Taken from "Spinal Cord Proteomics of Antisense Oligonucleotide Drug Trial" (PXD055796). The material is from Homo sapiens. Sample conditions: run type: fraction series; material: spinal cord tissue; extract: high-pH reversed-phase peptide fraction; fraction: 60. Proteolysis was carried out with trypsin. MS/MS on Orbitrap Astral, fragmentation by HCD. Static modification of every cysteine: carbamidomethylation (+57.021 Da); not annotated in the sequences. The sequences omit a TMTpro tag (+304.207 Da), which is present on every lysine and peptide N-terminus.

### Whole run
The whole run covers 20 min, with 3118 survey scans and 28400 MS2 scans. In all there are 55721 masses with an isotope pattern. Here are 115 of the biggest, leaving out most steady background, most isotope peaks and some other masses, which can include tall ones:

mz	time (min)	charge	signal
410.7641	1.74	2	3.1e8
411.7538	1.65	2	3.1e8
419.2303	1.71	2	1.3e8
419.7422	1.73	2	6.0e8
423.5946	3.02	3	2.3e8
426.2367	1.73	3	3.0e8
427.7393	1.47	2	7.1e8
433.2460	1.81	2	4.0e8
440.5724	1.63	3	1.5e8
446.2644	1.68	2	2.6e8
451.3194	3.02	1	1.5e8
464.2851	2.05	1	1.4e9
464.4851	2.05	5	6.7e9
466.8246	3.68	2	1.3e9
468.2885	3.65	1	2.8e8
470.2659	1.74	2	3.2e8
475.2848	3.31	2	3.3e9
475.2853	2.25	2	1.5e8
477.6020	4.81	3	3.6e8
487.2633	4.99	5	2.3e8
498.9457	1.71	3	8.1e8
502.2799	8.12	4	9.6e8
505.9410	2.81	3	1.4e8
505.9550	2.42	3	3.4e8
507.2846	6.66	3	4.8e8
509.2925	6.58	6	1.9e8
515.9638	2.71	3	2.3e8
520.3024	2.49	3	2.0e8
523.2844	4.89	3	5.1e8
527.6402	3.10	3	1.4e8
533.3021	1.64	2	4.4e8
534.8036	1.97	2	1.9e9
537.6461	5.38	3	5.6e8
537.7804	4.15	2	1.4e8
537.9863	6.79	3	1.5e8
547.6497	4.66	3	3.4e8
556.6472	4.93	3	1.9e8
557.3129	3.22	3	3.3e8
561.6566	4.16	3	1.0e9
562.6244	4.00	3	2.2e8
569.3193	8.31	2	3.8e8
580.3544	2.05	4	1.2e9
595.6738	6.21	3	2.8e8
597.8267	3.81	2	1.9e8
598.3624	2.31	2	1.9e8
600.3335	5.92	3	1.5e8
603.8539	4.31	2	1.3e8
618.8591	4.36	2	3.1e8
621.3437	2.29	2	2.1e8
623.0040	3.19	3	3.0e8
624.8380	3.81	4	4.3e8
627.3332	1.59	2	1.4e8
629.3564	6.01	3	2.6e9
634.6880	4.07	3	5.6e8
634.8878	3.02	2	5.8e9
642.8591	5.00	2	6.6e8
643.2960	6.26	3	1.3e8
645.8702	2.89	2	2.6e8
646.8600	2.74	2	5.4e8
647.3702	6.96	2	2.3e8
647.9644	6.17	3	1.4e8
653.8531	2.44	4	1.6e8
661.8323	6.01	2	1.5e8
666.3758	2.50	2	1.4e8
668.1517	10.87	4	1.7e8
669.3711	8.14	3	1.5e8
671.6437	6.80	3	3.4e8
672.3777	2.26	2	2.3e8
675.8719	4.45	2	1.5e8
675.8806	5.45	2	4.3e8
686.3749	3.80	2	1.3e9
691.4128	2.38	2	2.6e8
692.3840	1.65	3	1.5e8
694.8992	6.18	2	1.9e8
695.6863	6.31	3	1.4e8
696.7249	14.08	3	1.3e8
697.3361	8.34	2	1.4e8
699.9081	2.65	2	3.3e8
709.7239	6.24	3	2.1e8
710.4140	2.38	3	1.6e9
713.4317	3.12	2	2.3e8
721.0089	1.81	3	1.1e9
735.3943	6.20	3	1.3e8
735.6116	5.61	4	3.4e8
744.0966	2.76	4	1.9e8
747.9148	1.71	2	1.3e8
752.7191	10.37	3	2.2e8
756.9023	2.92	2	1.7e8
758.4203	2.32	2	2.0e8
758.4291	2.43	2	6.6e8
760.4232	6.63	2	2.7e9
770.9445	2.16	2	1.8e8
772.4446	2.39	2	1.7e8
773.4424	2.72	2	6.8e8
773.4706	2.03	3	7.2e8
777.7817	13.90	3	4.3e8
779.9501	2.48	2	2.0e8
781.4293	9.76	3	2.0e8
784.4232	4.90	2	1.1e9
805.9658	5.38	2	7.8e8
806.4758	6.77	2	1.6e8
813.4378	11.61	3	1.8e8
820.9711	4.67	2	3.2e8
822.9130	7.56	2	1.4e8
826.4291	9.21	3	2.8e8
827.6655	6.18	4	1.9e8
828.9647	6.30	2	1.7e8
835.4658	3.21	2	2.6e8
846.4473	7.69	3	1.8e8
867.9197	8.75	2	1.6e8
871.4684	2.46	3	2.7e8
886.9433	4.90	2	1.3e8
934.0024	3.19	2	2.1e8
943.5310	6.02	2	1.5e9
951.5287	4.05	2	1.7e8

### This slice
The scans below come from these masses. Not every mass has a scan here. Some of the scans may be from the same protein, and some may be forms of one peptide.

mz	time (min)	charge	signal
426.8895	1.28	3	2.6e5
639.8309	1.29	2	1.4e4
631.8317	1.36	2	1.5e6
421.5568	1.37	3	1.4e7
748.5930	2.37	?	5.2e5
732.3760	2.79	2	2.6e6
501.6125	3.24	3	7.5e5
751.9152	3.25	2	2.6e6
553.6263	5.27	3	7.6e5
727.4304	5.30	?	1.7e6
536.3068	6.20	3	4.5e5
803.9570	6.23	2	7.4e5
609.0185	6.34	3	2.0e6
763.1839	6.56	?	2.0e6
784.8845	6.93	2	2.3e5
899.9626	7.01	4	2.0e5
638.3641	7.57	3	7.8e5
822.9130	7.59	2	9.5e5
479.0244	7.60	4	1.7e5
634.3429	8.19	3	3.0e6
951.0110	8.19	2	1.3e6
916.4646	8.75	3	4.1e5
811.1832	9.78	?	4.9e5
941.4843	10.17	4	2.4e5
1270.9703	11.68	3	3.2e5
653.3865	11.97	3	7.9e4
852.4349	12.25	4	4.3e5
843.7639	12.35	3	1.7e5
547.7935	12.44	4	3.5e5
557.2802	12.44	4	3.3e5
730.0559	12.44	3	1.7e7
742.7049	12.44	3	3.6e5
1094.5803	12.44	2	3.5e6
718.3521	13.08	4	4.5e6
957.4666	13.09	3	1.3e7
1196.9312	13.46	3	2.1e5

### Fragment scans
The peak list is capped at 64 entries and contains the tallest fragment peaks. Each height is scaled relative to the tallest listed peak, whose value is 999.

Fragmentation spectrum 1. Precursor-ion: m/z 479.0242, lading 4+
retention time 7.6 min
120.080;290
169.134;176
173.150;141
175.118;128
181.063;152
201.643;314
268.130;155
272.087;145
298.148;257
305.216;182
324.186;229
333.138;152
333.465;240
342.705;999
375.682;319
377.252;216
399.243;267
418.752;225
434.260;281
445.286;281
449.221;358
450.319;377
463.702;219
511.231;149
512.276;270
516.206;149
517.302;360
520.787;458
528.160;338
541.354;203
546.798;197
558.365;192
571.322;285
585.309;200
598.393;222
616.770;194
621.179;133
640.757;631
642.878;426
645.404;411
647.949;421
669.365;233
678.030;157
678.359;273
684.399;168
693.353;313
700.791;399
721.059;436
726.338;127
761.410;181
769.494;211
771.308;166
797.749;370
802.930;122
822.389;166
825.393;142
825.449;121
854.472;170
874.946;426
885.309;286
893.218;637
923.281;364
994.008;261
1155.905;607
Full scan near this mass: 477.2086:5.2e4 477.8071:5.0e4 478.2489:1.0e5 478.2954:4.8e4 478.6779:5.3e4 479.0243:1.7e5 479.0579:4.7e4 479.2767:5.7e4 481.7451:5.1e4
Annotated peaks: 175.118 -> y1+ +R, 445.286 -> y3+ +LR[Deamidated], 558.365 -> y4+ +I, 645.404 -> y5+ +S, 434.260 -> b1+ +E, 571.322 -> b2+ +H, 684.399 -> b3+ +L, 342.705 -> b3++, 399.243 -> b4++ +I, 520.787 -> b6++ +EN, 585.309 -> b7++ +E, 678.359 -> b9++ +VS, 541.354 -> y4-NH3+, 512.276 -> b6-NH3++, 669.365 -> b9-H2O++, 305.216 -> cleaved tag
Top hit: EHLIENEVSILR[Deamidated]R (confidence 90%)
Protein: Serine/threonine-protein kinase DCLK2 (DCLK2, Q8N568)

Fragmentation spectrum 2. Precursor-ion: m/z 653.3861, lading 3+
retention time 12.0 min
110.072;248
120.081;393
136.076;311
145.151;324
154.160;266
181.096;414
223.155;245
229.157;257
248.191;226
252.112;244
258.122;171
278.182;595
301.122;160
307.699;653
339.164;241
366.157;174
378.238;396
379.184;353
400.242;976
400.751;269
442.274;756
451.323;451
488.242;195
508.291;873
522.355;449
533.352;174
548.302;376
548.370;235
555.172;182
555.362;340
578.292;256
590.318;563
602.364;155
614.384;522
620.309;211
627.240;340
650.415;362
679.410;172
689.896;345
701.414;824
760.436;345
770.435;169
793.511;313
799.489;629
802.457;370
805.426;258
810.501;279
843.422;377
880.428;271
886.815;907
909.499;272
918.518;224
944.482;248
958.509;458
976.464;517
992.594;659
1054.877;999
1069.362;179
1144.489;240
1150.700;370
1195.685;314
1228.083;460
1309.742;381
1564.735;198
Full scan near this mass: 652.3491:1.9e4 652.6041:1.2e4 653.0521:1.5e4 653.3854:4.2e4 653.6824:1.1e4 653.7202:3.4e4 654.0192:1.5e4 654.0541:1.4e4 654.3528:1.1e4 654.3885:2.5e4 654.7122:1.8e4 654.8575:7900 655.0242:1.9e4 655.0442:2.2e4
Annotated peaks: 451.323 -> y1+ +K, 614.384 -> y2+ +Y, 307.699 -> y2++, 701.414 -> y3+ +S, 802.457 -> y4+ +T, 442.274 -> b1+ +H, 555.362 -> b2+ +L, 278.182 -> b2++, 799.489 -> b4+ +ML, 400.242 -> b4++, 110.072 -> H immonium, 120.081 -> F immonium, 136.076 -> Y immonium
Top hit: HLMLPFITSYK (confidence 99%)
Protein: Erlin-2 (ERLIN2, O94905)

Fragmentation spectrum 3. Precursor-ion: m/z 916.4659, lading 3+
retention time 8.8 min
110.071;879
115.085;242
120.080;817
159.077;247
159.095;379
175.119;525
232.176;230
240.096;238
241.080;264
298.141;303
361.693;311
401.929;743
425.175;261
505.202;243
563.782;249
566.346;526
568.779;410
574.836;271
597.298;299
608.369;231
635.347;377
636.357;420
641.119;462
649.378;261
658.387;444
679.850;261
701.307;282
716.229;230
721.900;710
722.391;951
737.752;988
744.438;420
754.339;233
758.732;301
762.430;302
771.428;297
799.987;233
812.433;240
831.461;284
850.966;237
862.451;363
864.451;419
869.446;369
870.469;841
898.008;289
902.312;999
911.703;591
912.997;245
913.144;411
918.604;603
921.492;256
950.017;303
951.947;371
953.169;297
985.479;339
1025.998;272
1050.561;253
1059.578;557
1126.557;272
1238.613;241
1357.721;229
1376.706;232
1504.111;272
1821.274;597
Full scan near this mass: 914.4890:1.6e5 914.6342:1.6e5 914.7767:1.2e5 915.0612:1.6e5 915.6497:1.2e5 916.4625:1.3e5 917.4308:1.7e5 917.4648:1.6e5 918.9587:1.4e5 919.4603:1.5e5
Annotated peaks: 175.119 -> y1+ +R, 658.387 -> y6+, 1059.578 -> y10+, 1376.706 -> y13+ +ETS, 635.347 -> b3+ +QMA, 722.391 -> b4+ +S, 869.446 -> b5+ +F, 1126.557 -> b7+ +QE, 679.850 -> y13-H2O++, 120.080 -> F immonium
Top hit: QMASFQESVGETSSQSVVVAVDR as its M+2 isotope (confidence 85%); another sequence or form (confidence 15%)
Protein: Brefeldin A-inhibited guanine nucleotide-exchange protein 2 (ARFGEF2, Q9Y6D5)

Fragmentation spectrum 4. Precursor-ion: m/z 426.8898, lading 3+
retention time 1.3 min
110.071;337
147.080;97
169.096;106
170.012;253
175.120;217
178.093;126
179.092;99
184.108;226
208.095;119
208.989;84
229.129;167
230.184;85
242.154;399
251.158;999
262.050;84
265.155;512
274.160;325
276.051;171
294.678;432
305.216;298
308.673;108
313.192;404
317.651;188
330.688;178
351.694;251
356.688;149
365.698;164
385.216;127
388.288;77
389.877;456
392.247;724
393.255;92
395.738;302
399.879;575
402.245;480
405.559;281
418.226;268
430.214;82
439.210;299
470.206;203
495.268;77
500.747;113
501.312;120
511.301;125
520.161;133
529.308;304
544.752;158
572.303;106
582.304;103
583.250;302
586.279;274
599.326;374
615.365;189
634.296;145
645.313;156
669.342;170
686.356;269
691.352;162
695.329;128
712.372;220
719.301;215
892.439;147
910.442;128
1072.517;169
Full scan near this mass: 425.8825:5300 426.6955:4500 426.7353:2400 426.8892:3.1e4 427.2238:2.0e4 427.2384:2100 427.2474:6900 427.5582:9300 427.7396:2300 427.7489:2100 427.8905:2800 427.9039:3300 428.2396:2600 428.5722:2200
Annotated peaks: 175.120 -> y1+ +R, 402.245 -> y3+ +VQ, 392.247 -> b1+ +S, 529.308 -> b2+ +H, 265.155 -> b2++, 308.673 -> b3++ +S, 365.698 -> b4++ +N, 439.210 -> b5++ +M[Oxidation], 385.216 -> y3-NH3+, 599.326 -> y5-CH4SO+, 686.356 -> y6-CH4SO+, 511.301 -> b2-H2O+, 712.372 -> b4-H2O+, 356.688 -> b4-H2O++, 430.214 -> b5-H2O++, 501.312 -> a2+, 405.559 -> prec-CH4SO+++, 110.071 -> H immonium, 305.216 -> cleaved tag
Top hit: SHSNM[Oxidation]VQR (confidence 98%)
Protein: Inositol 1,4,5-trisphosphate-gated calcium channel ITPR2 (ITPR2, Q14571)

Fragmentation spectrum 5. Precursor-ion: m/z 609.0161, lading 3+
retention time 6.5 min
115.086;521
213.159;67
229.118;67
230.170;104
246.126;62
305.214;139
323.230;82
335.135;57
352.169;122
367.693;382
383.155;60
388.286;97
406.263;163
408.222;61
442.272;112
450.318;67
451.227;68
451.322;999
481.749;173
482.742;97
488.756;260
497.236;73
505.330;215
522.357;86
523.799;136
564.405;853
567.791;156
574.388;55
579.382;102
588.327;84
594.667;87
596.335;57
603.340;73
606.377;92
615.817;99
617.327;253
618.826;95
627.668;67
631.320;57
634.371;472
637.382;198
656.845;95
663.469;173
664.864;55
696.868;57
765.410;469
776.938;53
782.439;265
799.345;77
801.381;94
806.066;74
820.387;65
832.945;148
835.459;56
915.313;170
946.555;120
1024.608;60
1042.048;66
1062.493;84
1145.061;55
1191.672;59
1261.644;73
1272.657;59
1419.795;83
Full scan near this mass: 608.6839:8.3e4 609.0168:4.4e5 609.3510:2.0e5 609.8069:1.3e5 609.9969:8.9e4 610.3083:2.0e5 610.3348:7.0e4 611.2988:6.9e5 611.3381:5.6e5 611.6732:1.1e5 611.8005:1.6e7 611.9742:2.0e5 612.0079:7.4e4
Annotated peaks: 451.322 -> y1+ +K, 522.357 -> y2+ +A, 637.382 -> y3+ +D, 442.272 -> b1+ +H, 367.693 -> b3++ +YE, 481.749 -> b5++ +VE, 505.330 -> y2-NH3+, 408.222 -> b4-H2O++, 603.340 -> prec-NH3+++, 305.214 -> cleaved tag
Top hit: HYEVEILDAK (confidence 75%); another sequence or form (confidence 25%)
Protein: Very-long-chain enoyl-CoA reductase (TECR, Q9NZ01), if the peptide is right

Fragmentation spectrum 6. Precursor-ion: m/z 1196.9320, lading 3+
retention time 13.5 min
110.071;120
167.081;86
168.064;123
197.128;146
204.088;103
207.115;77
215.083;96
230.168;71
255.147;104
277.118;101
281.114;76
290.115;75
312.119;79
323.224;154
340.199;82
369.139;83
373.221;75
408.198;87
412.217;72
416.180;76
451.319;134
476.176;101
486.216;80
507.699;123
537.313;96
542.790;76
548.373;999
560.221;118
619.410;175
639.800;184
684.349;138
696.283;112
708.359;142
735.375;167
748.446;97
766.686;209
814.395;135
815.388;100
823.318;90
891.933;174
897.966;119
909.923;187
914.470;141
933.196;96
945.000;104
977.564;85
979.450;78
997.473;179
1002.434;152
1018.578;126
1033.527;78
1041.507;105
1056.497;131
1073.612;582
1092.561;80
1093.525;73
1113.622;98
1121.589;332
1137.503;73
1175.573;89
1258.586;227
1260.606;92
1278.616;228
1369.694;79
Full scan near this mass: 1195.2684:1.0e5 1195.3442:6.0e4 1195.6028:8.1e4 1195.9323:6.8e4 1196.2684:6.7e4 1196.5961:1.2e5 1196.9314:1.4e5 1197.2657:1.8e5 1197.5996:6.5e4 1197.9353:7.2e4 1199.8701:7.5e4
Annotated peaks: 451.319 -> y1+ +K, 548.373 -> y2+ +P, 619.410 -> y3+ +A, 748.446 -> y4+ +E, 1073.612 -> y7+ +PVE, 537.313 -> y7++, 684.349 -> b3+ +TDY, 815.388 -> b4+ +M, 914.470 -> b5+ +V, 1278.616 -> b9+, 1260.606 -> b9-H2O+
Top hit: TDYMVGSYGPRAEEYEFLTPVEEAPK as its M+2 isotope (confidence 90%)
Protein: Rho GDP-dissociation inhibitor 1 (ARHGDIA, P52565)

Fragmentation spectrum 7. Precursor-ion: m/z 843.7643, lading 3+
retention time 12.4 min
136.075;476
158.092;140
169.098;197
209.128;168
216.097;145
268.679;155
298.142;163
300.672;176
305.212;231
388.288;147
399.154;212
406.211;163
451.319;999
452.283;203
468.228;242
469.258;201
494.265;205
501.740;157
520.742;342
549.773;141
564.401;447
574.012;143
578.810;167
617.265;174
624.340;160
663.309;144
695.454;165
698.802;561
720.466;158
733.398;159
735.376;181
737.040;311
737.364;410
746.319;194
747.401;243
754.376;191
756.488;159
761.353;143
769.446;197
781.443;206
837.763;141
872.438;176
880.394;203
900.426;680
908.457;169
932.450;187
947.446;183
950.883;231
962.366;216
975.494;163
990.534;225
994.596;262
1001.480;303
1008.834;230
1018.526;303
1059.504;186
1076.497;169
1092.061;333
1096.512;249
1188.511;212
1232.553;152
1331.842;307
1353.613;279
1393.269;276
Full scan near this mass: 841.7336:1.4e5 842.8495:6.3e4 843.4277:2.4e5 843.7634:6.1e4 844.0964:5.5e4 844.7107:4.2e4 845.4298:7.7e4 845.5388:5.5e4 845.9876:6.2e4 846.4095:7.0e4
Annotated peaks: 451.319 -> y1+ +K, 564.401 -> y2+ +I, 695.454 -> y3+ +M, 994.596 -> y6+ +VAE, 737.364 -> b4+, 900.426 -> b5+ +Y, 1001.480 -> b6+ +T, 1353.613 -> b10-H2O+, 872.438 -> a5+, 837.763 -> prec-NH3+++, 136.075 -> Y immonium, 305.212 -> cleaved tag
Top hit: DSTEYTGPESYVAEMIK as its M+1 isotope (confidence 90%)
Protein: Inositol 1,4,5-trisphosphate-gated calcium channel ITPR1 (ITPR1, Q14643)

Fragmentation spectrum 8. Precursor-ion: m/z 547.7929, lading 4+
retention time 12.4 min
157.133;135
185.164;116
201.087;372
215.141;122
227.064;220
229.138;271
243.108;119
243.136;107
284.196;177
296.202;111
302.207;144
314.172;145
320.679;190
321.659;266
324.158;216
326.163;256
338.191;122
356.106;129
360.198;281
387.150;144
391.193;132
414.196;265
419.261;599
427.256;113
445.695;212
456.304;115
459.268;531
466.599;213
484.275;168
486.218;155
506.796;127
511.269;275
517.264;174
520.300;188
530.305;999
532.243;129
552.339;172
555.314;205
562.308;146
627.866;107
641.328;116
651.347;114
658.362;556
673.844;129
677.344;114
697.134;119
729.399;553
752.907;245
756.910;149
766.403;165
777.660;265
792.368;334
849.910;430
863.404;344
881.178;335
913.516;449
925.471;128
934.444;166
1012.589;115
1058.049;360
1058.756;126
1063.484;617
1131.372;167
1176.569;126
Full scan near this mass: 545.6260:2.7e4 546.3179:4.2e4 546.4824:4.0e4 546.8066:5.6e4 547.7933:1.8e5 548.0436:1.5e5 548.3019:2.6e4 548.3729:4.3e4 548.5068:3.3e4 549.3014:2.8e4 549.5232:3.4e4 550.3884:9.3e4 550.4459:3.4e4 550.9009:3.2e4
Annotated peaks: 360.198 -> y3+ +NAR, 459.268 -> y4+ +V, 530.305 -> y5+ +A, 658.362 -> y6+ +Q, 729.399 -> y7+ +A, 913.516 -> y9+ +AL, 1012.589 -> y10+ +V, 506.796 -> y10++, 627.866 -> y12++ +EL, 419.261 -> b1+ +N, 677.344 -> b3+ +EE, 792.368 -> b4+ +D, 863.404 -> b5+ +A, 934.444 -> b6+ +A, 1063.484 -> b7+ +E, 1176.569 -> b8+ +L, 641.328 -> y6-NH3+, 520.300 -> a2+, 201.087 -> AE internal, 243.136 -> EL internal, 284.196 -> LVA internal, 314.172 -> AEL internal, 387.150 -> EDAA internal
Top hit: NEEDAAELVALAQAVNAR (confidence 99%)
Protein: Ubiquitin-like modifier-activating enzyme 1 (UBA1, P22314)

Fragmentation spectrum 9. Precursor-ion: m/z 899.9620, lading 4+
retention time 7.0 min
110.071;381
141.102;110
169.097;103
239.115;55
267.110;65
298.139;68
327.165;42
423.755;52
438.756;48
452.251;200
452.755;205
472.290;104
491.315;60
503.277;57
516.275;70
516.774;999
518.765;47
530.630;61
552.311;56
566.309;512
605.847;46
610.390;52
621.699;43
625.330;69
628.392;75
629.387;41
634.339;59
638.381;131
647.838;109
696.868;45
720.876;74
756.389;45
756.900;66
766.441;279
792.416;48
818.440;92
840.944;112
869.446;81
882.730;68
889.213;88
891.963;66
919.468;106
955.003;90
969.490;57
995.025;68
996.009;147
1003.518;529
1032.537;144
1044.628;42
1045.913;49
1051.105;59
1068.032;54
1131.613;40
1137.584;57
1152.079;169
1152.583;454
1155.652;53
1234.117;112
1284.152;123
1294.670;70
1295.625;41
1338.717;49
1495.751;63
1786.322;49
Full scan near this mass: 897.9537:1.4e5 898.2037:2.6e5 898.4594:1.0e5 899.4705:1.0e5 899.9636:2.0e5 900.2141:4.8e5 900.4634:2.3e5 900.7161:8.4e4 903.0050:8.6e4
Annotated peaks: 472.290 -> y4+, 628.392 -> y5+ +R, 720.876 -> y12++, 756.389 -> y13++ +A, 919.468 -> y17++, 955.003 -> y18++ +A, 1003.518 -> y19++ +P, 1068.032 -> y20++ +E, 1152.079 -> y22++ +PA, 491.315 -> b2+ +VS, 638.381 -> b3+ +F, 766.441 -> b4+ +Q, 452.251 -> b5++ +H, 1032.537 -> b6+ +E, 516.774 -> b6++, 1131.613 -> b7+ +V, 566.309 -> b7++, 1294.670 -> b8+ +Y, 647.838 -> b8++, 869.446 -> y7-NH3+, 995.025 -> y19-NH3++, 610.390 -> a3+, 141.102 -> PA-CO internal, 169.097 -> PA internal, 239.115 -> HE-CO internal, 267.110 -> HE internal, 298.139 -> PAE internal, 327.165 -> PATG internal, 110.071 -> H immonium, 452.755 -> b5++ isotope, 1152.583 -> y22++ isotope
Top hit: VSFQHEVYPAEPATGPAAPSQELEERPLSR (confidence 99%)
Protein: Autophagy-related protein 2 homolog A (ATG2A, Q2TAZ0)

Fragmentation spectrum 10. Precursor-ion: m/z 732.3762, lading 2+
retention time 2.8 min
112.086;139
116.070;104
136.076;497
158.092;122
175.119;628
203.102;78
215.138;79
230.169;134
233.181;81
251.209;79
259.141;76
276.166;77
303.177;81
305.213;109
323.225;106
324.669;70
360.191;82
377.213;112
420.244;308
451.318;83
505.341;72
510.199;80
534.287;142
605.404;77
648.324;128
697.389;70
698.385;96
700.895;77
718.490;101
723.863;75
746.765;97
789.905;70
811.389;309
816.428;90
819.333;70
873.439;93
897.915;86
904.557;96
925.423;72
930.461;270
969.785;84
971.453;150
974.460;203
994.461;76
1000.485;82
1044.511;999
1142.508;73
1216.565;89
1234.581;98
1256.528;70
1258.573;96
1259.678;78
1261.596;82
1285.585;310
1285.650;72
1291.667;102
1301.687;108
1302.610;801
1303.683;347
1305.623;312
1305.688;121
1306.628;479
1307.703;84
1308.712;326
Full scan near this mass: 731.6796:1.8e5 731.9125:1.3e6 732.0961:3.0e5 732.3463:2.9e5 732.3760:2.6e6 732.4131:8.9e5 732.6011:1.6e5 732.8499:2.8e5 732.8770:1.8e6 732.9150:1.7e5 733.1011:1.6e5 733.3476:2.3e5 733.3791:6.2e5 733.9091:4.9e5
Annotated peaks: 175.119 -> y1+ +R, 276.166 -> y2+ +T, 377.213 -> y3+ +T, 816.428 -> y6+ +YYI, 873.439 -> y7+ +G, 930.461 -> y8+ +G, 1044.511 -> y9+ +N, 420.244 -> b1+ +D, 534.287 -> b2+ +N, 648.324 -> b4+ +GG, 811.389 -> b5+ +Y, 974.460 -> b6+ +Y, 158.092 -> y1-NH3+, 259.141 -> y2-NH3+, 360.191 -> y3-NH3+, 723.863 -> prec-NH3++, 203.102 -> TT internal, 215.138 -> IT internal, 112.086 -> R-NH3 immonium, 136.076 -> Y immonium, 305.213 -> cleaved tag
Top hit: DNGGYYITTR (confidence 99%)
Protein: Tyrosine-protein kinase Yes (YES1, P07947) (or a close relative)

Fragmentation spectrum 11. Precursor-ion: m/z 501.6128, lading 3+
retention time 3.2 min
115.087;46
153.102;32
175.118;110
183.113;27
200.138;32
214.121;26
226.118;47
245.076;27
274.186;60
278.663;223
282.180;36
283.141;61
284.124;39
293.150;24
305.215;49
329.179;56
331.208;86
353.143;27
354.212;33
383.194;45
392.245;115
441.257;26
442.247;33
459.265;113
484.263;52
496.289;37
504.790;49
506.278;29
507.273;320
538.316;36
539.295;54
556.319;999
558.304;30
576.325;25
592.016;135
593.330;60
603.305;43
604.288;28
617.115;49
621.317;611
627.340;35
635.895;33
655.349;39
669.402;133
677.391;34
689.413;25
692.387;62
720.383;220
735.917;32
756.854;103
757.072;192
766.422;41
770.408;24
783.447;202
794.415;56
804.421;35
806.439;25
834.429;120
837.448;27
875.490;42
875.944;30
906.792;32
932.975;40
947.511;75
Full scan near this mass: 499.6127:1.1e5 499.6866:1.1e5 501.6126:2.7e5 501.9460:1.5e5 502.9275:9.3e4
Annotated peaks: 175.118 -> y1+ +R, 274.186 -> y2+ +V, 331.208 -> y3+ +G, 459.265 -> y4+ +Q, 556.319 -> y5+ +P, 278.663 -> y5++, 669.402 -> y6+ +L, 783.447 -> y7+ +N, 392.245 -> b1+ +S, 507.273 -> b2+ +D, 621.317 -> b3+ +N, 720.383 -> b4+ +V, 834.429 -> b5+ +N, 947.511 -> b6+ +L, 441.257 -> y4-H2O+, 539.295 -> y5-NH3+, 766.422 -> y7-NH3+, 603.305 -> b3-H2O+, 604.288 -> b3-NH3+, 692.387 -> a4+, 226.118 -> PQ internal, 283.141 -> PQG internal, 305.215 -> cleaved tag
Top hit: SDNVNLPQGVR (confidence 99%)
Protein: Serine/threonine-protein kinase DCLK2 (DCLK2, Q8N568) (or a close relative)

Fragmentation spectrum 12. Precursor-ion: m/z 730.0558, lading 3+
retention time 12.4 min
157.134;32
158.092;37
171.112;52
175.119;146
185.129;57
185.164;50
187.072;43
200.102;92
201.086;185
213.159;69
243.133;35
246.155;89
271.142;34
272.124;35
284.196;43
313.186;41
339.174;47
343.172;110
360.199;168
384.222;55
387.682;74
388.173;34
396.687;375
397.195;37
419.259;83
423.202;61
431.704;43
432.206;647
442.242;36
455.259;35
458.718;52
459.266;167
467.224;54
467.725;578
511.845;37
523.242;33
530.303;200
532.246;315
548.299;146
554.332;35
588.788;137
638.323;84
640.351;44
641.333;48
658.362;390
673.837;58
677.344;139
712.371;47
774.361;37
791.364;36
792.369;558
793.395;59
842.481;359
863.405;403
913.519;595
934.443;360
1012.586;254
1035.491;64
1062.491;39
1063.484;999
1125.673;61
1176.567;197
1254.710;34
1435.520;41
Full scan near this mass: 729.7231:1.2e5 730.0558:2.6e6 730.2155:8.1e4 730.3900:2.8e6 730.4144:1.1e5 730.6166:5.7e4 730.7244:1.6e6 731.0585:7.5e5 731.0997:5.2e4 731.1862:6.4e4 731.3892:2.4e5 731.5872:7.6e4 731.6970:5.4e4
Same neutral mass as scan 8, in a different charge state and at about the same time. The peaks in common include scan 8's b7+, b8+, y3+, y4+, y5+, y6+, y9+ and y10+.
Annotated peaks: 175.119 -> y1+ +R, 246.155 -> y2+ +A, 360.199 -> y3+ +N, 459.266 -> y4+ +V, 530.303 -> y5+ +A, 658.362 -> y6+ +Q, 842.481 -> y8+ +LA, 913.519 -> y9+ +A, 1012.586 -> y10+ +V, 1125.673 -> y11+ +L, 1254.710 -> y12+ +E, 419.259 -> b1+ +N, 548.299 -> b2+ +E, 677.344 -> b3+ +E, 792.369 -> b4+ +D, 863.405 -> b5+ +A, 934.443 -> b6+ +A, 1063.484 -> b7+ +E, 1176.567 -> b8+ +L, 158.092 -> y1-NH3+, 343.172 -> y3-NH3+, 442.242 -> y4-NH3+, 641.333 -> y6-NH3+, 712.371 -> y7-NH3+, 774.361 -> b4-H2O+, 1035.491 -> a7+, 157.134 -> AL-CO internal, 171.112 -> VA internal, 185.129 -> AL internal, 185.164 -> LV-CO internal, 187.072 -> DA internal, 200.102 -> AQ internal, 201.086 -> AE internal, 213.159 -> LV internal, 243.133 -> EL internal, 271.142 -> AQA internal, 272.124 -> AAE internal, 284.196 -> LVA internal, 313.186 -> LAQ internal, 384.222 -> ALAQ internal
Top hit: NEEDAAELVALAQAVNAR (confidence 99%)
Protein: Ubiquitin-like modifier-activating enzyme 1 (UBA1, P22314)

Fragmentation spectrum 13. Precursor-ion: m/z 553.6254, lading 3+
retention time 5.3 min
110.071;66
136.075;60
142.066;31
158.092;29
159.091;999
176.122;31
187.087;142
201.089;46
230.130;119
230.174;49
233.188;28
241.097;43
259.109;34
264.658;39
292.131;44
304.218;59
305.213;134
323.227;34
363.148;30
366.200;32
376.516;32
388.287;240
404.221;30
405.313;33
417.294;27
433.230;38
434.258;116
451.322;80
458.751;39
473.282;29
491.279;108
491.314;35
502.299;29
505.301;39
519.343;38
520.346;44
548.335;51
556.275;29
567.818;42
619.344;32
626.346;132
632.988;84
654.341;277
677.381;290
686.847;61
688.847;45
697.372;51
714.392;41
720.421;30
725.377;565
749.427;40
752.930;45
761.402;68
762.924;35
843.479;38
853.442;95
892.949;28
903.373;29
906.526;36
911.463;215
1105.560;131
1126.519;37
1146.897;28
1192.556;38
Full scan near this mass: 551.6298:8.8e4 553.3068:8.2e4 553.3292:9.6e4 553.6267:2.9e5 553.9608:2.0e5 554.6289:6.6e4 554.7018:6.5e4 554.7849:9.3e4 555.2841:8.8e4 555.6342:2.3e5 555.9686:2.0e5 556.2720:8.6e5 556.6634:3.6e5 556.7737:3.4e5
Annotated peaks: 451.322 -> y1+ +K, 548.335 -> y2+ +D[Dehydrated], 677.381 -> y3+ +E, 434.258 -> b1+ +E, 491.279 -> b2+ +G, 654.341 -> b3+ +Y, 725.377 -> b4+ +A, 911.463 -> b5+ +W, 366.200 -> y4-NH3++, 458.751 -> y5-H2O++, 626.346 -> a3+, 201.089 -> AE internal, 292.131 -> GYA internal, 136.075 -> Y immonium, 159.091 -> W immonium, 305.213 -> cleaved tag
Top hit: EGYAWAED[Dehydrated]K (confidence 85%); another sequence or form (confidence 15%)
Protein: RNA-splicing ligase RtcB homolog (RTCB, Q9Y3I0)

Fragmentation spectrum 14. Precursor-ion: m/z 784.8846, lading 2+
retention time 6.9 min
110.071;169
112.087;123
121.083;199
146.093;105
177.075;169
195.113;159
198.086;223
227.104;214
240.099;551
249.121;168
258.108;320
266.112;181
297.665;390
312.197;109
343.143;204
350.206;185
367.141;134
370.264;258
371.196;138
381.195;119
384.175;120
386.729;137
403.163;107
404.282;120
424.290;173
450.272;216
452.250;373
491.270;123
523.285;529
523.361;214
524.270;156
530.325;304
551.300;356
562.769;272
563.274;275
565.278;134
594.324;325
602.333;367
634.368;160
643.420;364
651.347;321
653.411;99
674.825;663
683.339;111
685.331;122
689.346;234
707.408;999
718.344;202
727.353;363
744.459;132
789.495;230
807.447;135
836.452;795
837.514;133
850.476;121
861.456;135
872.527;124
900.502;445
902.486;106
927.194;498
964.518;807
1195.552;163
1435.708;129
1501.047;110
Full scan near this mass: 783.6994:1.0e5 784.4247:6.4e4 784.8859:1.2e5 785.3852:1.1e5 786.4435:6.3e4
Annotated peaks: 452.250 -> b1+ +M[Oxidation], 523.285 -> b2+ +A, 594.324 -> b3+ +A, 707.408 -> b4+ +L, 836.452 -> b5+ +E, 964.518 -> b6+ +Q, 227.104 -> y2-H2O+, 530.325 -> b3-CH4SO+
Top hit: M[Oxidation]AALEQCLSEP (confidence 99%)
Protein: Neurochondrin (NCDN, Q9UBB6)

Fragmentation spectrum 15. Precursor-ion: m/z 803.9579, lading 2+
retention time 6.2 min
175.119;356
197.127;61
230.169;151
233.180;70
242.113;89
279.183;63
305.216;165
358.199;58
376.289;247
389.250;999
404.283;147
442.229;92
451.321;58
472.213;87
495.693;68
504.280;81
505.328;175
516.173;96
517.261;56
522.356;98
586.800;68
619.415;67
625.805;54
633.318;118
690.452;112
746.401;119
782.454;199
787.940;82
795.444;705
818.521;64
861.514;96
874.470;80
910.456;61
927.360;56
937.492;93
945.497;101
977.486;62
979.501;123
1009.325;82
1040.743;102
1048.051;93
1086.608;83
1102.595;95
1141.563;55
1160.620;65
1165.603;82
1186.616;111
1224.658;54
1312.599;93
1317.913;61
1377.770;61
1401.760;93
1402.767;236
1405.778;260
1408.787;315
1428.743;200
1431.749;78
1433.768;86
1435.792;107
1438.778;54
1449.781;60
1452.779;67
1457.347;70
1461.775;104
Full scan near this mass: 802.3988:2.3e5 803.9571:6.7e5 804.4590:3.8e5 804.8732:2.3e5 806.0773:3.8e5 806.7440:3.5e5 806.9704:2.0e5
Annotated peaks: 175.119 -> y1+ +R, 389.250 -> y3+ +TL, 504.280 -> y4+ +D, 633.318 -> y5+ +E, 746.401 -> y6+ +I, 1102.595 -> y9+ +RAQ[Deamidated], 404.283 -> b1+ +V, 505.328 -> b2+ +T, 861.514 -> b5+ +RAQ[Deamidated], 1186.616 -> y10-NH3+, 1086.608 -> b7-NH3+, 376.289 -> a1+, 795.444 -> prec-NH3++, 305.216 -> cleaved tag
Top hit: VTRAQ[Deamidated]IEDTLR (confidence 90%)
Protein: Coiled-coil domain-containing protein 124 (CCDC124, Q96CT7)

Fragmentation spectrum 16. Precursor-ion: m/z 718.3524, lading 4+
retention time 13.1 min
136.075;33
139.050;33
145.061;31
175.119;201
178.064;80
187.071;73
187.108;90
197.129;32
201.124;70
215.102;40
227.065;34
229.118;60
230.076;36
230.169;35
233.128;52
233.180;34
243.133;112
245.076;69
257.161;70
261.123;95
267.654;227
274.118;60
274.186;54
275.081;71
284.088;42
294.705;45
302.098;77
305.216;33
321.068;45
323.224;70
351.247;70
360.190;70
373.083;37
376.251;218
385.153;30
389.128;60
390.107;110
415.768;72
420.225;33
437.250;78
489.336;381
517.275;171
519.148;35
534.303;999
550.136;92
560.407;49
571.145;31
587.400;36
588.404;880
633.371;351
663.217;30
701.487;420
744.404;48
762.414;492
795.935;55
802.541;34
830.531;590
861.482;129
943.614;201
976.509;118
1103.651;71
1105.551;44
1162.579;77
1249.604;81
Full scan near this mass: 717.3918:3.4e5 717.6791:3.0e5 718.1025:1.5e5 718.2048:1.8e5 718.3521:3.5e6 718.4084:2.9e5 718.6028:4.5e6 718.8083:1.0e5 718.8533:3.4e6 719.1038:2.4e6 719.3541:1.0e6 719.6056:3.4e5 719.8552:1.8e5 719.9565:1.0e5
Annotated peaks: 175.119 -> y1+ +R, 274.186 -> y2+ +V, 437.250 -> y3+ +Y, 534.303 -> y4+ +P, 267.654 -> y4++, 633.371 -> y5+ +V, 762.414 -> y6+ +E, 861.482 -> y7+ +V, 976.509 -> y8+ +D, 1105.551 -> y9+ +E, 1162.579 -> y10+ +G, 1249.604 -> y11+ +S, 376.251 -> b1+ +A, 489.336 -> b2+ +L, 588.404 -> b3+ +V, 701.487 -> b4+ +L, 830.531 -> b5+ +E, 943.614 -> b6+ +L, 1103.651 -> b7+ +C, 257.161 -> y2-NH3+, 420.225 -> y3-NH3+, 517.275 -> y4-NH3+, 744.404 -> y6-H2O+, 560.407 -> a3+, 145.061 -> SG internal, 187.071 -> GE internal, 187.108 -> DV-CO internal, 197.129 -> VP internal, 201.124 -> VE-CO internal, 215.102 -> DV internal, 227.065 -> DE-H2O internal, 229.118 -> VE internal, 230.076 -> ND internal, 233.128 -> PY-CO internal, 243.133 -> LE internal, 245.076 -> DE internal, 261.123 -> PY internal, 275.081 -> CN internal, 284.088 -> GED-H2O internal, 302.098 -> GED internal, 321.068 -> CC internal, 360.190 -> VPY internal, 389.128 -> DESG internal, 390.107 -> CND internal, 519.148 -> CNDE internal, 550.136 -> CCND internal, 136.075 -> Y immonium, 305.216 -> cleaved tag
Top hit: ALVLELCCNDESGEDVEVPYVR (confidence 99%)
Protein: Ubiquitin-like modifier-activating enzyme 1 (UBA1, P22314)

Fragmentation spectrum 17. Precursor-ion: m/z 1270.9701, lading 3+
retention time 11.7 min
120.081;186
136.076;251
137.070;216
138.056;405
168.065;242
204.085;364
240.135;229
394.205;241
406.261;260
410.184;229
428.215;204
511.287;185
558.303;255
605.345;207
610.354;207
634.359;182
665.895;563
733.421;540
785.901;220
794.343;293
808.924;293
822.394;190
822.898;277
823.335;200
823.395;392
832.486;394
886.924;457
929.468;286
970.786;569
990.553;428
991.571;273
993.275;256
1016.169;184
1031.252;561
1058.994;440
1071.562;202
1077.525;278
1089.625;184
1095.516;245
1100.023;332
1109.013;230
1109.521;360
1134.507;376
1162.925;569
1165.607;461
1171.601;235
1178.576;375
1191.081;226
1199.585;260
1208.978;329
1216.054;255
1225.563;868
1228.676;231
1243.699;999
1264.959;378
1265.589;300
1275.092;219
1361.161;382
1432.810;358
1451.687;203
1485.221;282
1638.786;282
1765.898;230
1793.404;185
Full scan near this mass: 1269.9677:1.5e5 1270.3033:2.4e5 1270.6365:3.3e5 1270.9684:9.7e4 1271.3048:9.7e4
Annotated peaks: 634.359 -> y6+, 733.421 -> y7+ +V, 832.486 -> y8+ +V, 990.553 -> y10+ +GT, 1089.625 -> y11+ +V, 1243.699 -> y13+ +PG, 406.261 -> b1+ +T, 1199.585 -> b7+, 822.394 -> b11++, 1361.161 -> y26-NH3++, 511.287 -> PGVGTV internal, 120.081 -> F immonium, 136.076 -> Y immonium, 822.898 -> b11++ isotope, 823.395 -> b11++ 2nd isotope
Top hit: TSYREEEPAEFQIDDTYSVPGVGTVVSGTTLR as its M+3 isotope (confidence 75%); TSYREEEPAEFQ[Deamidated]IDDTYSVPGVGTVVSGTTLR as its M+2 isotope (confidence 15%)
Protein: GTP-binding protein 1 (GTPBP1, O00178)

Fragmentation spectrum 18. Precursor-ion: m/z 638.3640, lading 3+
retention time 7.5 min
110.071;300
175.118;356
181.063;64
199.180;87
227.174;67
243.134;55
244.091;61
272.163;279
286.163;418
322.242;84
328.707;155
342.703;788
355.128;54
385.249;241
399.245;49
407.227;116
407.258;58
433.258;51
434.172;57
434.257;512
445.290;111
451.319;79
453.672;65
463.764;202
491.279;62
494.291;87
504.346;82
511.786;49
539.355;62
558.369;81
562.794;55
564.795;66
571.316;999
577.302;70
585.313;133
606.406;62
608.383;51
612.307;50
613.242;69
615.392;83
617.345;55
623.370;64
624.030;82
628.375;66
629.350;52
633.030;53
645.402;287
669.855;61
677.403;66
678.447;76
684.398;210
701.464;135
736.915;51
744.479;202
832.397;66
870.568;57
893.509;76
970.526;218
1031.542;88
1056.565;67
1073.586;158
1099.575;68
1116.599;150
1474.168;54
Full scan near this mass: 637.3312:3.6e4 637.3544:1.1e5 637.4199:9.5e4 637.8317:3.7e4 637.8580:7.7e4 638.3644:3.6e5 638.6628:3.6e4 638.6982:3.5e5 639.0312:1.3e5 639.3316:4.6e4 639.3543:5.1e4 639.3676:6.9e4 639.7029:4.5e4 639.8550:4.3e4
Same neutral mass as scan 1, at another charge and at about the same time. The peaks in common include that scan's b3+, b3++, b4++, b7++, y1+, y3+, y4+ and y5+.
Annotated peaks: 175.118 -> y1+ +R, 445.290 -> y3+ +LR[Deamidated], 558.369 -> y4+ +I, 645.402 -> y5+ +S, 744.479 -> y6+ +V, 494.291 -> y8++ +NE, 1116.599 -> y9+ +E, 434.257 -> b1+ +E, 571.316 -> b2+ +H, 286.163 -> b2++, 684.398 -> b3+ +L, 342.703 -> b3++, 399.245 -> b4++ +I, 463.764 -> b5++ +E, 585.313 -> b7++ +NE, 628.375 -> y5-NH3+, 970.526 -> y8-NH3+, 1099.575 -> y9-NH3+, 511.786 -> b6-H2O++, 669.855 -> b9-NH3++, 199.180 -> LI-CO internal, 227.174 -> LI internal, 243.134 -> IE internal, 244.091 -> EN internal, 110.071 -> H immonium
Top hit: EHLIENEVSILR[Deamidated]R (confidence 90%)
Protein: Serine/threonine-protein kinase DCLK2 (DCLK2, Q8N568)

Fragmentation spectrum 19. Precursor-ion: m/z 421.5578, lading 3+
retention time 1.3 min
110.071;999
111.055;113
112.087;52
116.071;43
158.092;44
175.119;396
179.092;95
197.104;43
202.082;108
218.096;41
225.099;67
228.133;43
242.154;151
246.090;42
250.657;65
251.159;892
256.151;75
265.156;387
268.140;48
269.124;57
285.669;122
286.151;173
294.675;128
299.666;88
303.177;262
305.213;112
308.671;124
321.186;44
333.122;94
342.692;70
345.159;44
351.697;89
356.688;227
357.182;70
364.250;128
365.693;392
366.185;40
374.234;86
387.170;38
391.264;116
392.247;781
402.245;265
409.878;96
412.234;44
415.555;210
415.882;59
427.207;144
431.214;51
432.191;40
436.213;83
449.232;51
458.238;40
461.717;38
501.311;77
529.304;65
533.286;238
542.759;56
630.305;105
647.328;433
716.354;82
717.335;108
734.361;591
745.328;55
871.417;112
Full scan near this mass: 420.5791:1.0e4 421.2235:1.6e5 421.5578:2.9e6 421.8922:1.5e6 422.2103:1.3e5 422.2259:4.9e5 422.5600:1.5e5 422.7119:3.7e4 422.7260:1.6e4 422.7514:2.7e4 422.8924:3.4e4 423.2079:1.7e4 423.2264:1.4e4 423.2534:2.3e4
Compared with scan 4, this peptide measures about 16.00 Da lighter. Shared peaks include scan 4's b1+, b2+, b2++, b3++, b4++, y1+ and y3+. Moved by the same mass, divided by the ion's charge: that scan's b5++ to 431.214.
Annotated peaks: 175.119 -> y1+ +R, 303.177 -> y2+ +Q, 402.245 -> y3+ +V, 533.286 -> y4+ +M, 647.328 -> y5+ +N, 734.361 -> y6+ +S, 871.417 -> y7+ +H, 436.213 -> y7++, 392.247 -> b1+ +S, 529.304 -> b2+ +H, 265.156 -> b2++, 308.671 -> b3++ +S, 365.693 -> b4++ +N, 431.214 -> b5++ +M, 158.092 -> y1-NH3+, 286.151 -> y2-NH3+, 630.305 -> y5-NH3+, 716.354 -> y6-H2O+, 717.335 -> y6-NH3+, 427.207 -> y7-H2O++, 256.151 -> b2-H2O++, 299.666 -> b3-H2O++, 356.688 -> b4-H2O++, 357.182 -> b4-NH3++, 364.250 -> a1+, 501.311 -> a2+, 415.555 -> prec-H2O+++, 415.882 -> prec-NH3+++, 197.104 -> HS-CO internal, 202.082 -> SN internal, 218.096 -> NM-CO internal, 225.099 -> HS internal, 228.133 -> VQ internal, 246.090 -> NM internal, 333.122 -> SNM internal, 345.159 -> NMV internal, 432.191 -> SNMV internal, 110.071 -> H immonium, 112.087 -> R-NH3 immonium, 305.213 -> cleaved tag
Top hit: SHSNMVQR (confidence 99%)
Protein: Inositol 1,4,5-trisphosphate-gated calcium channel ITPR2 (ITPR2, Q14571)

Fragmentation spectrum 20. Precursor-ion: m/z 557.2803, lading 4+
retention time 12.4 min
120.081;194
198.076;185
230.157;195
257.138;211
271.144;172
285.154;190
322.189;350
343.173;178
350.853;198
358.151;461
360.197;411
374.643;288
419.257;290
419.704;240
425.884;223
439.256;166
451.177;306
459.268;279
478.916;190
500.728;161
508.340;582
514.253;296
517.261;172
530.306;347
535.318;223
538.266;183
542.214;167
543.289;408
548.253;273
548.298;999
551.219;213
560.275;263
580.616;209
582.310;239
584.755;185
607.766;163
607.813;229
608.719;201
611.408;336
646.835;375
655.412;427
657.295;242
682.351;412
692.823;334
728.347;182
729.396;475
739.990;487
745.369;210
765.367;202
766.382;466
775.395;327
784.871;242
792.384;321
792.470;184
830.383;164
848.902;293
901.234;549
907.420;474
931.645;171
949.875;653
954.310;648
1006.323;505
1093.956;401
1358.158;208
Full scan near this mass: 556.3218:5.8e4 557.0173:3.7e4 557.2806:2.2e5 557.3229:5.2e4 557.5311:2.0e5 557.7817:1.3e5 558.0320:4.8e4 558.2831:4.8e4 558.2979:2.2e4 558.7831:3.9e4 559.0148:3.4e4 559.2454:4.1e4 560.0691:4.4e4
Against scan 12, the neutral mass is about 37.95 Da heavier. Shared peaks include that scan's b1+, b2+, b4+, y3+, y4+ and y5+.
Annotated peaks: 360.197 -> y3+ +NAR, 459.268 -> y4+ +V, 530.306 -> y5+ +A, 729.396 -> y7+ +AQ, 646.835 -> y12++, 682.351 -> y13++ +A, 775.395 -> y15++ +DA, 419.257 -> b1+ +N, 548.298 -> b2+ +E, 792.384 -> b4+ +ED, 343.173 -> y3-NH3+, 257.138 -> y5-NH3++, 766.382 -> y15-H2O++, 285.154 -> AVN internal
Top hit: NEEDAAELVALAQAVNAR with a calcium ion in place of two protons (+37.947 Da); the site is not settled (confidence 90%)
Protein: Ubiquitin-like modifier-activating enzyme 1 (UBA1, P22314)

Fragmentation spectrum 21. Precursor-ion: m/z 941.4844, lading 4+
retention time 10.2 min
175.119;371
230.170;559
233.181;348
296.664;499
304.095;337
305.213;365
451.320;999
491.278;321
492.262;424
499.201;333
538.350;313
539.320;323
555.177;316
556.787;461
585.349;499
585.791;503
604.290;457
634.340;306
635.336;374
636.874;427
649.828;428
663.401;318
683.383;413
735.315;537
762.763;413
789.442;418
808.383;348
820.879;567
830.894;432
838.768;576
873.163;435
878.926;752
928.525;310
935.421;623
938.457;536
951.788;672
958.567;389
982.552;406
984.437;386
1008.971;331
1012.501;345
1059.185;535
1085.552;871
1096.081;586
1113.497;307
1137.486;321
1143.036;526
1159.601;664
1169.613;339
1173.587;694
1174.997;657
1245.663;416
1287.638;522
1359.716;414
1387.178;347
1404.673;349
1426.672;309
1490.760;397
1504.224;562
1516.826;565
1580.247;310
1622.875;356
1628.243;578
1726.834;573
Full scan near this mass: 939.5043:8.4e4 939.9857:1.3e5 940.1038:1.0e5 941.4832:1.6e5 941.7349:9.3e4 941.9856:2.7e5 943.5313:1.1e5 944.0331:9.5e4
Annotated peaks: 451.320 -> y1+ +K, 636.874 -> y5++, 1516.826 -> y7+ +DE, 491.278 -> b2+ +AD, 789.442 -> b5+ +VQA, 492.262 -> b7++ +HG, 556.787 -> b8++ +E, 1426.672 -> b11+ +GQE, 830.894 -> b13++ +FS, 878.926 -> b14-NH3++, 1008.971 -> b16-H2O++, 305.213 -> cleaved tag
Top hit: ADVQAHGEGQEFSITCLVDEEEMKK (confidence 90%)
Protein: Inter-alpha-trypsin inhibitor heavy chain H1 (ITIH1, P19827)

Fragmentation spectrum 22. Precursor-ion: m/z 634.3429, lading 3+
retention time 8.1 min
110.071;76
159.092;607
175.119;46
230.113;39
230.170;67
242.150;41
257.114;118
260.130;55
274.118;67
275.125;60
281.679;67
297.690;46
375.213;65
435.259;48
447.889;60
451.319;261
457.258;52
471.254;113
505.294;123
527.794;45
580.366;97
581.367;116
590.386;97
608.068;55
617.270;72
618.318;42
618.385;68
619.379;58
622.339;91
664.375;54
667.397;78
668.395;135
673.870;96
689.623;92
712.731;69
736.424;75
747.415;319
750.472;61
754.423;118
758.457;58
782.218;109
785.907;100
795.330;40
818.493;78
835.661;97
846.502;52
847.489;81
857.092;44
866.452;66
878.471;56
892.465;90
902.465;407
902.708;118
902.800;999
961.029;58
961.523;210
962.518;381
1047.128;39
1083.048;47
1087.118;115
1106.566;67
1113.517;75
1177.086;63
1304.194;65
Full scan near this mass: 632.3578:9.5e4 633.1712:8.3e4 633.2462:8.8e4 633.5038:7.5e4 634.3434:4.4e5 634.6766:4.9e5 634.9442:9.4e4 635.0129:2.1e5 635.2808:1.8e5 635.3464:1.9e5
Annotated peaks: 451.319 -> y1+ +K, 580.366 -> y2+ +E, 667.397 -> y3+ +S, 754.423 -> y4+ +S, 505.294 -> b2+ +EA, 618.385 -> b3+ +L, 747.415 -> b4+ +E, 846.502 -> b5+ +V, 961.523 -> b6+ +D, 281.679 -> y2-H2O++, 736.424 -> y4-H2O+, 590.386 -> a3+, 818.493 -> a5+, 159.092 -> W immonium
Top hit: EALEVDWSSEK (confidence 99%)
Protein: SUMO-activating enzyme subunit 1 (SAE1, Q9UBE0)

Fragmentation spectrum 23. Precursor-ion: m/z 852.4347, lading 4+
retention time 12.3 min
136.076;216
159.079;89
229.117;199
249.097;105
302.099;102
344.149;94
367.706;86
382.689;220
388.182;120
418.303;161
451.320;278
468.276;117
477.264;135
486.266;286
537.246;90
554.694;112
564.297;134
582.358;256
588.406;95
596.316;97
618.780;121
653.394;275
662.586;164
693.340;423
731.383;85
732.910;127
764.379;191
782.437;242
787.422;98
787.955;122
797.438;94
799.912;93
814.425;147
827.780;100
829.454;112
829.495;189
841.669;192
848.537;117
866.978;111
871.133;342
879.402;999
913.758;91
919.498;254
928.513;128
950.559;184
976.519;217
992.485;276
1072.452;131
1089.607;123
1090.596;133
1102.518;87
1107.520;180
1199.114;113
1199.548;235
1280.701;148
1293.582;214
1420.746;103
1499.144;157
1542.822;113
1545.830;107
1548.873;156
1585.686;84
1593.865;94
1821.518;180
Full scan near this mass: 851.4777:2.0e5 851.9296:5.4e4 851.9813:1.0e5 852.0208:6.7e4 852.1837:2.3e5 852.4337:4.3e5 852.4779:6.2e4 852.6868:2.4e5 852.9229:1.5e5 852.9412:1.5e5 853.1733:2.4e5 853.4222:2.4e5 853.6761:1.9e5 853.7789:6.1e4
Annotated peaks: 451.320 -> y1+ +K, 582.358 -> y2+ +M, 653.394 -> y3+ +A, 782.437 -> y4+ +E, 919.498 -> y5+ +H, 976.519 -> y6+ +G, 1089.607 -> y7+ +L, 732.910 -> y10++ +LYV, 477.264 -> b2+ +N[Deamidated]G, 564.297 -> b3+ +S, 693.340 -> b4+ +E, 764.379 -> b5+ +A, 879.402 -> b6+ +D, 992.485 -> b7+ +I, 1107.520 -> b8+ +D, 1293.582 -> b10+ +EG, 229.117 -> DI internal, 302.099 -> DEG internal, 136.076 -> Y immonium
Top hit: N[Deamidated]GSEADIDEGLYSRQLYVLGHEAMK as its M+2 isotope (confidence 90%)
Protein: Ubiquitin-like modifier-activating enzyme 1 (UBA1, P22314)

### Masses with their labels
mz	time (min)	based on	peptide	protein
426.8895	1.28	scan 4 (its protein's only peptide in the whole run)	SHSNM[Oxidation]VQR	ITPR2 (rests on one peptide)
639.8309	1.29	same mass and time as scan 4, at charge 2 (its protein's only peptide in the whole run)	SHSNM[Oxidation]VQR	ITPR2 (rests on one peptide)
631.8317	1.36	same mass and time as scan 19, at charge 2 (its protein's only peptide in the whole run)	SHSNMVQR	ITPR2 (rests on one peptide)
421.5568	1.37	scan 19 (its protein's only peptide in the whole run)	SHSNMVQR	ITPR2 (rests on one peptide)
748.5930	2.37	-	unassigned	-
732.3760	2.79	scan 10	DNGGYYITTR	YES1 (or a close relative)
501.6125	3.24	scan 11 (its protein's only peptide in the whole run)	SDNVNLPQGVR	DCLK2 (or a close relative) (rests on one peptide)
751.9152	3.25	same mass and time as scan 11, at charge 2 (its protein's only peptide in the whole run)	SDNVNLPQGVR	DCLK2 (or a close relative) (rests on one peptide)
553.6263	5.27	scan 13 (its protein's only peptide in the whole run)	EGYAWAED[Dehydrated]K	RTCB (rests on one peptide)
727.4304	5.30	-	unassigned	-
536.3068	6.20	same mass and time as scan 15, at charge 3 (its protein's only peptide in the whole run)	VTRAQ[Deamidated]IEDTLR	CCDC124 (rests on one peptide)
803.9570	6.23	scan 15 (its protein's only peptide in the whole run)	VTRAQ[Deamidated]IEDTLR	CCDC124 (rests on one peptide)
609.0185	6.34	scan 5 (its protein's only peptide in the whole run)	HYEVEILDAK (uncertain)	TECR, if the peptide is right (rests on one peptide)
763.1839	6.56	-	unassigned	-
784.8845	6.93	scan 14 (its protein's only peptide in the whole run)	M[Oxidation]AALEQCLSEP	NCDN (rests on one peptide)
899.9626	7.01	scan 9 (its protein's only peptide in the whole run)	VSFQHEVYPAEPATGPAAPSQELEERPLSR	ATG2A (rests on one peptide)
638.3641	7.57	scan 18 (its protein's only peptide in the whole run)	EHLIENEVSILR[Deamidated]R	DCLK2 (rests on one peptide)
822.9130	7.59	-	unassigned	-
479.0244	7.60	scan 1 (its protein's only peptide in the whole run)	EHLIENEVSILR[Deamidated]R	DCLK2 (rests on one peptide)
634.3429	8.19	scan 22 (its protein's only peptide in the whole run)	EALEVDWSSEK	SAE1 (rests on one peptide)
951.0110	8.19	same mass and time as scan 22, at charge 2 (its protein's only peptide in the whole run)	EALEVDWSSEK	SAE1 (rests on one peptide)
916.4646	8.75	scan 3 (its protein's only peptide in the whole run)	QMASFQESVGETSSQSVVVAVDR as its M+2 isotope	ARFGEF2 (rests on one peptide)
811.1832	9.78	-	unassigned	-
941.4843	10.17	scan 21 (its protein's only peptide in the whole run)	ADVQAHGEGQEFSITCLVDEEEMKK	ITIH1 (rests on one peptide)
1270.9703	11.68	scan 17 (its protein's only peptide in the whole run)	TSYREEEPAEFQIDDTYSVPGVGTVVSGTTLR as its M+3 isotope (uncertain)	GTPBP1 (rests on one peptide)
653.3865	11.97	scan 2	HLMLPFITSYK	ERLIN2
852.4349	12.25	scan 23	N[Deamidated]GSEADIDEGLYSRQLYVLGHEAMK as its M+2 isotope	UBA1
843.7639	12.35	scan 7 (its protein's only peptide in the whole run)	DSTEYTGPESYVAEMIK as its M+1 isotope	ITPR1 (rests on one peptide)
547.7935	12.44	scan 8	NEEDAAELVALAQAVNAR	UBA1
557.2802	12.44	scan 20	NEEDAAELVALAQAVNAR + a calcium ion in place of two protons (+37.947 Da) (site open)	UBA1
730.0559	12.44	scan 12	NEEDAAELVALAQAVNAR	UBA1
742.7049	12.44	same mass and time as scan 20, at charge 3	NEEDAAELVALAQAVNAR with a calcium ion in place of two protons (+37.947 Da); the site is not settled	UBA1
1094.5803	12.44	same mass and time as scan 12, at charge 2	NEEDAAELVALAQAVNAR	UBA1
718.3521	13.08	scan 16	ALVLELCCNDESGEDVEVPYVR	UBA1
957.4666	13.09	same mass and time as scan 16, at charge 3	ALVLELCCNDESGEDVEVPYVR	UBA1
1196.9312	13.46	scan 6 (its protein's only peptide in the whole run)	TDYMVGSYGPRAEEYEFLTPVEEAPK as its M+2 isotope	ARHGDIA (rests on one peptide)

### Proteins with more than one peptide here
- Scans 1, 11 and 18: 2 peptides of Serine/threonine-protein kinase DCLK2 (DCLK2, Q8N568). These scans cover residues 111-121 and 434-446 of its 766 residues. 1 of the peptides could also come from a close relative.
- Scans 8, 12, 16, 20 and 23: 3 peptides of Ubiquitin-like modifier-activating enzyme 1 (UBA1, P22314). These scans cover residues 44-68, 351-368 and 1033-1054 of its 1058 residues.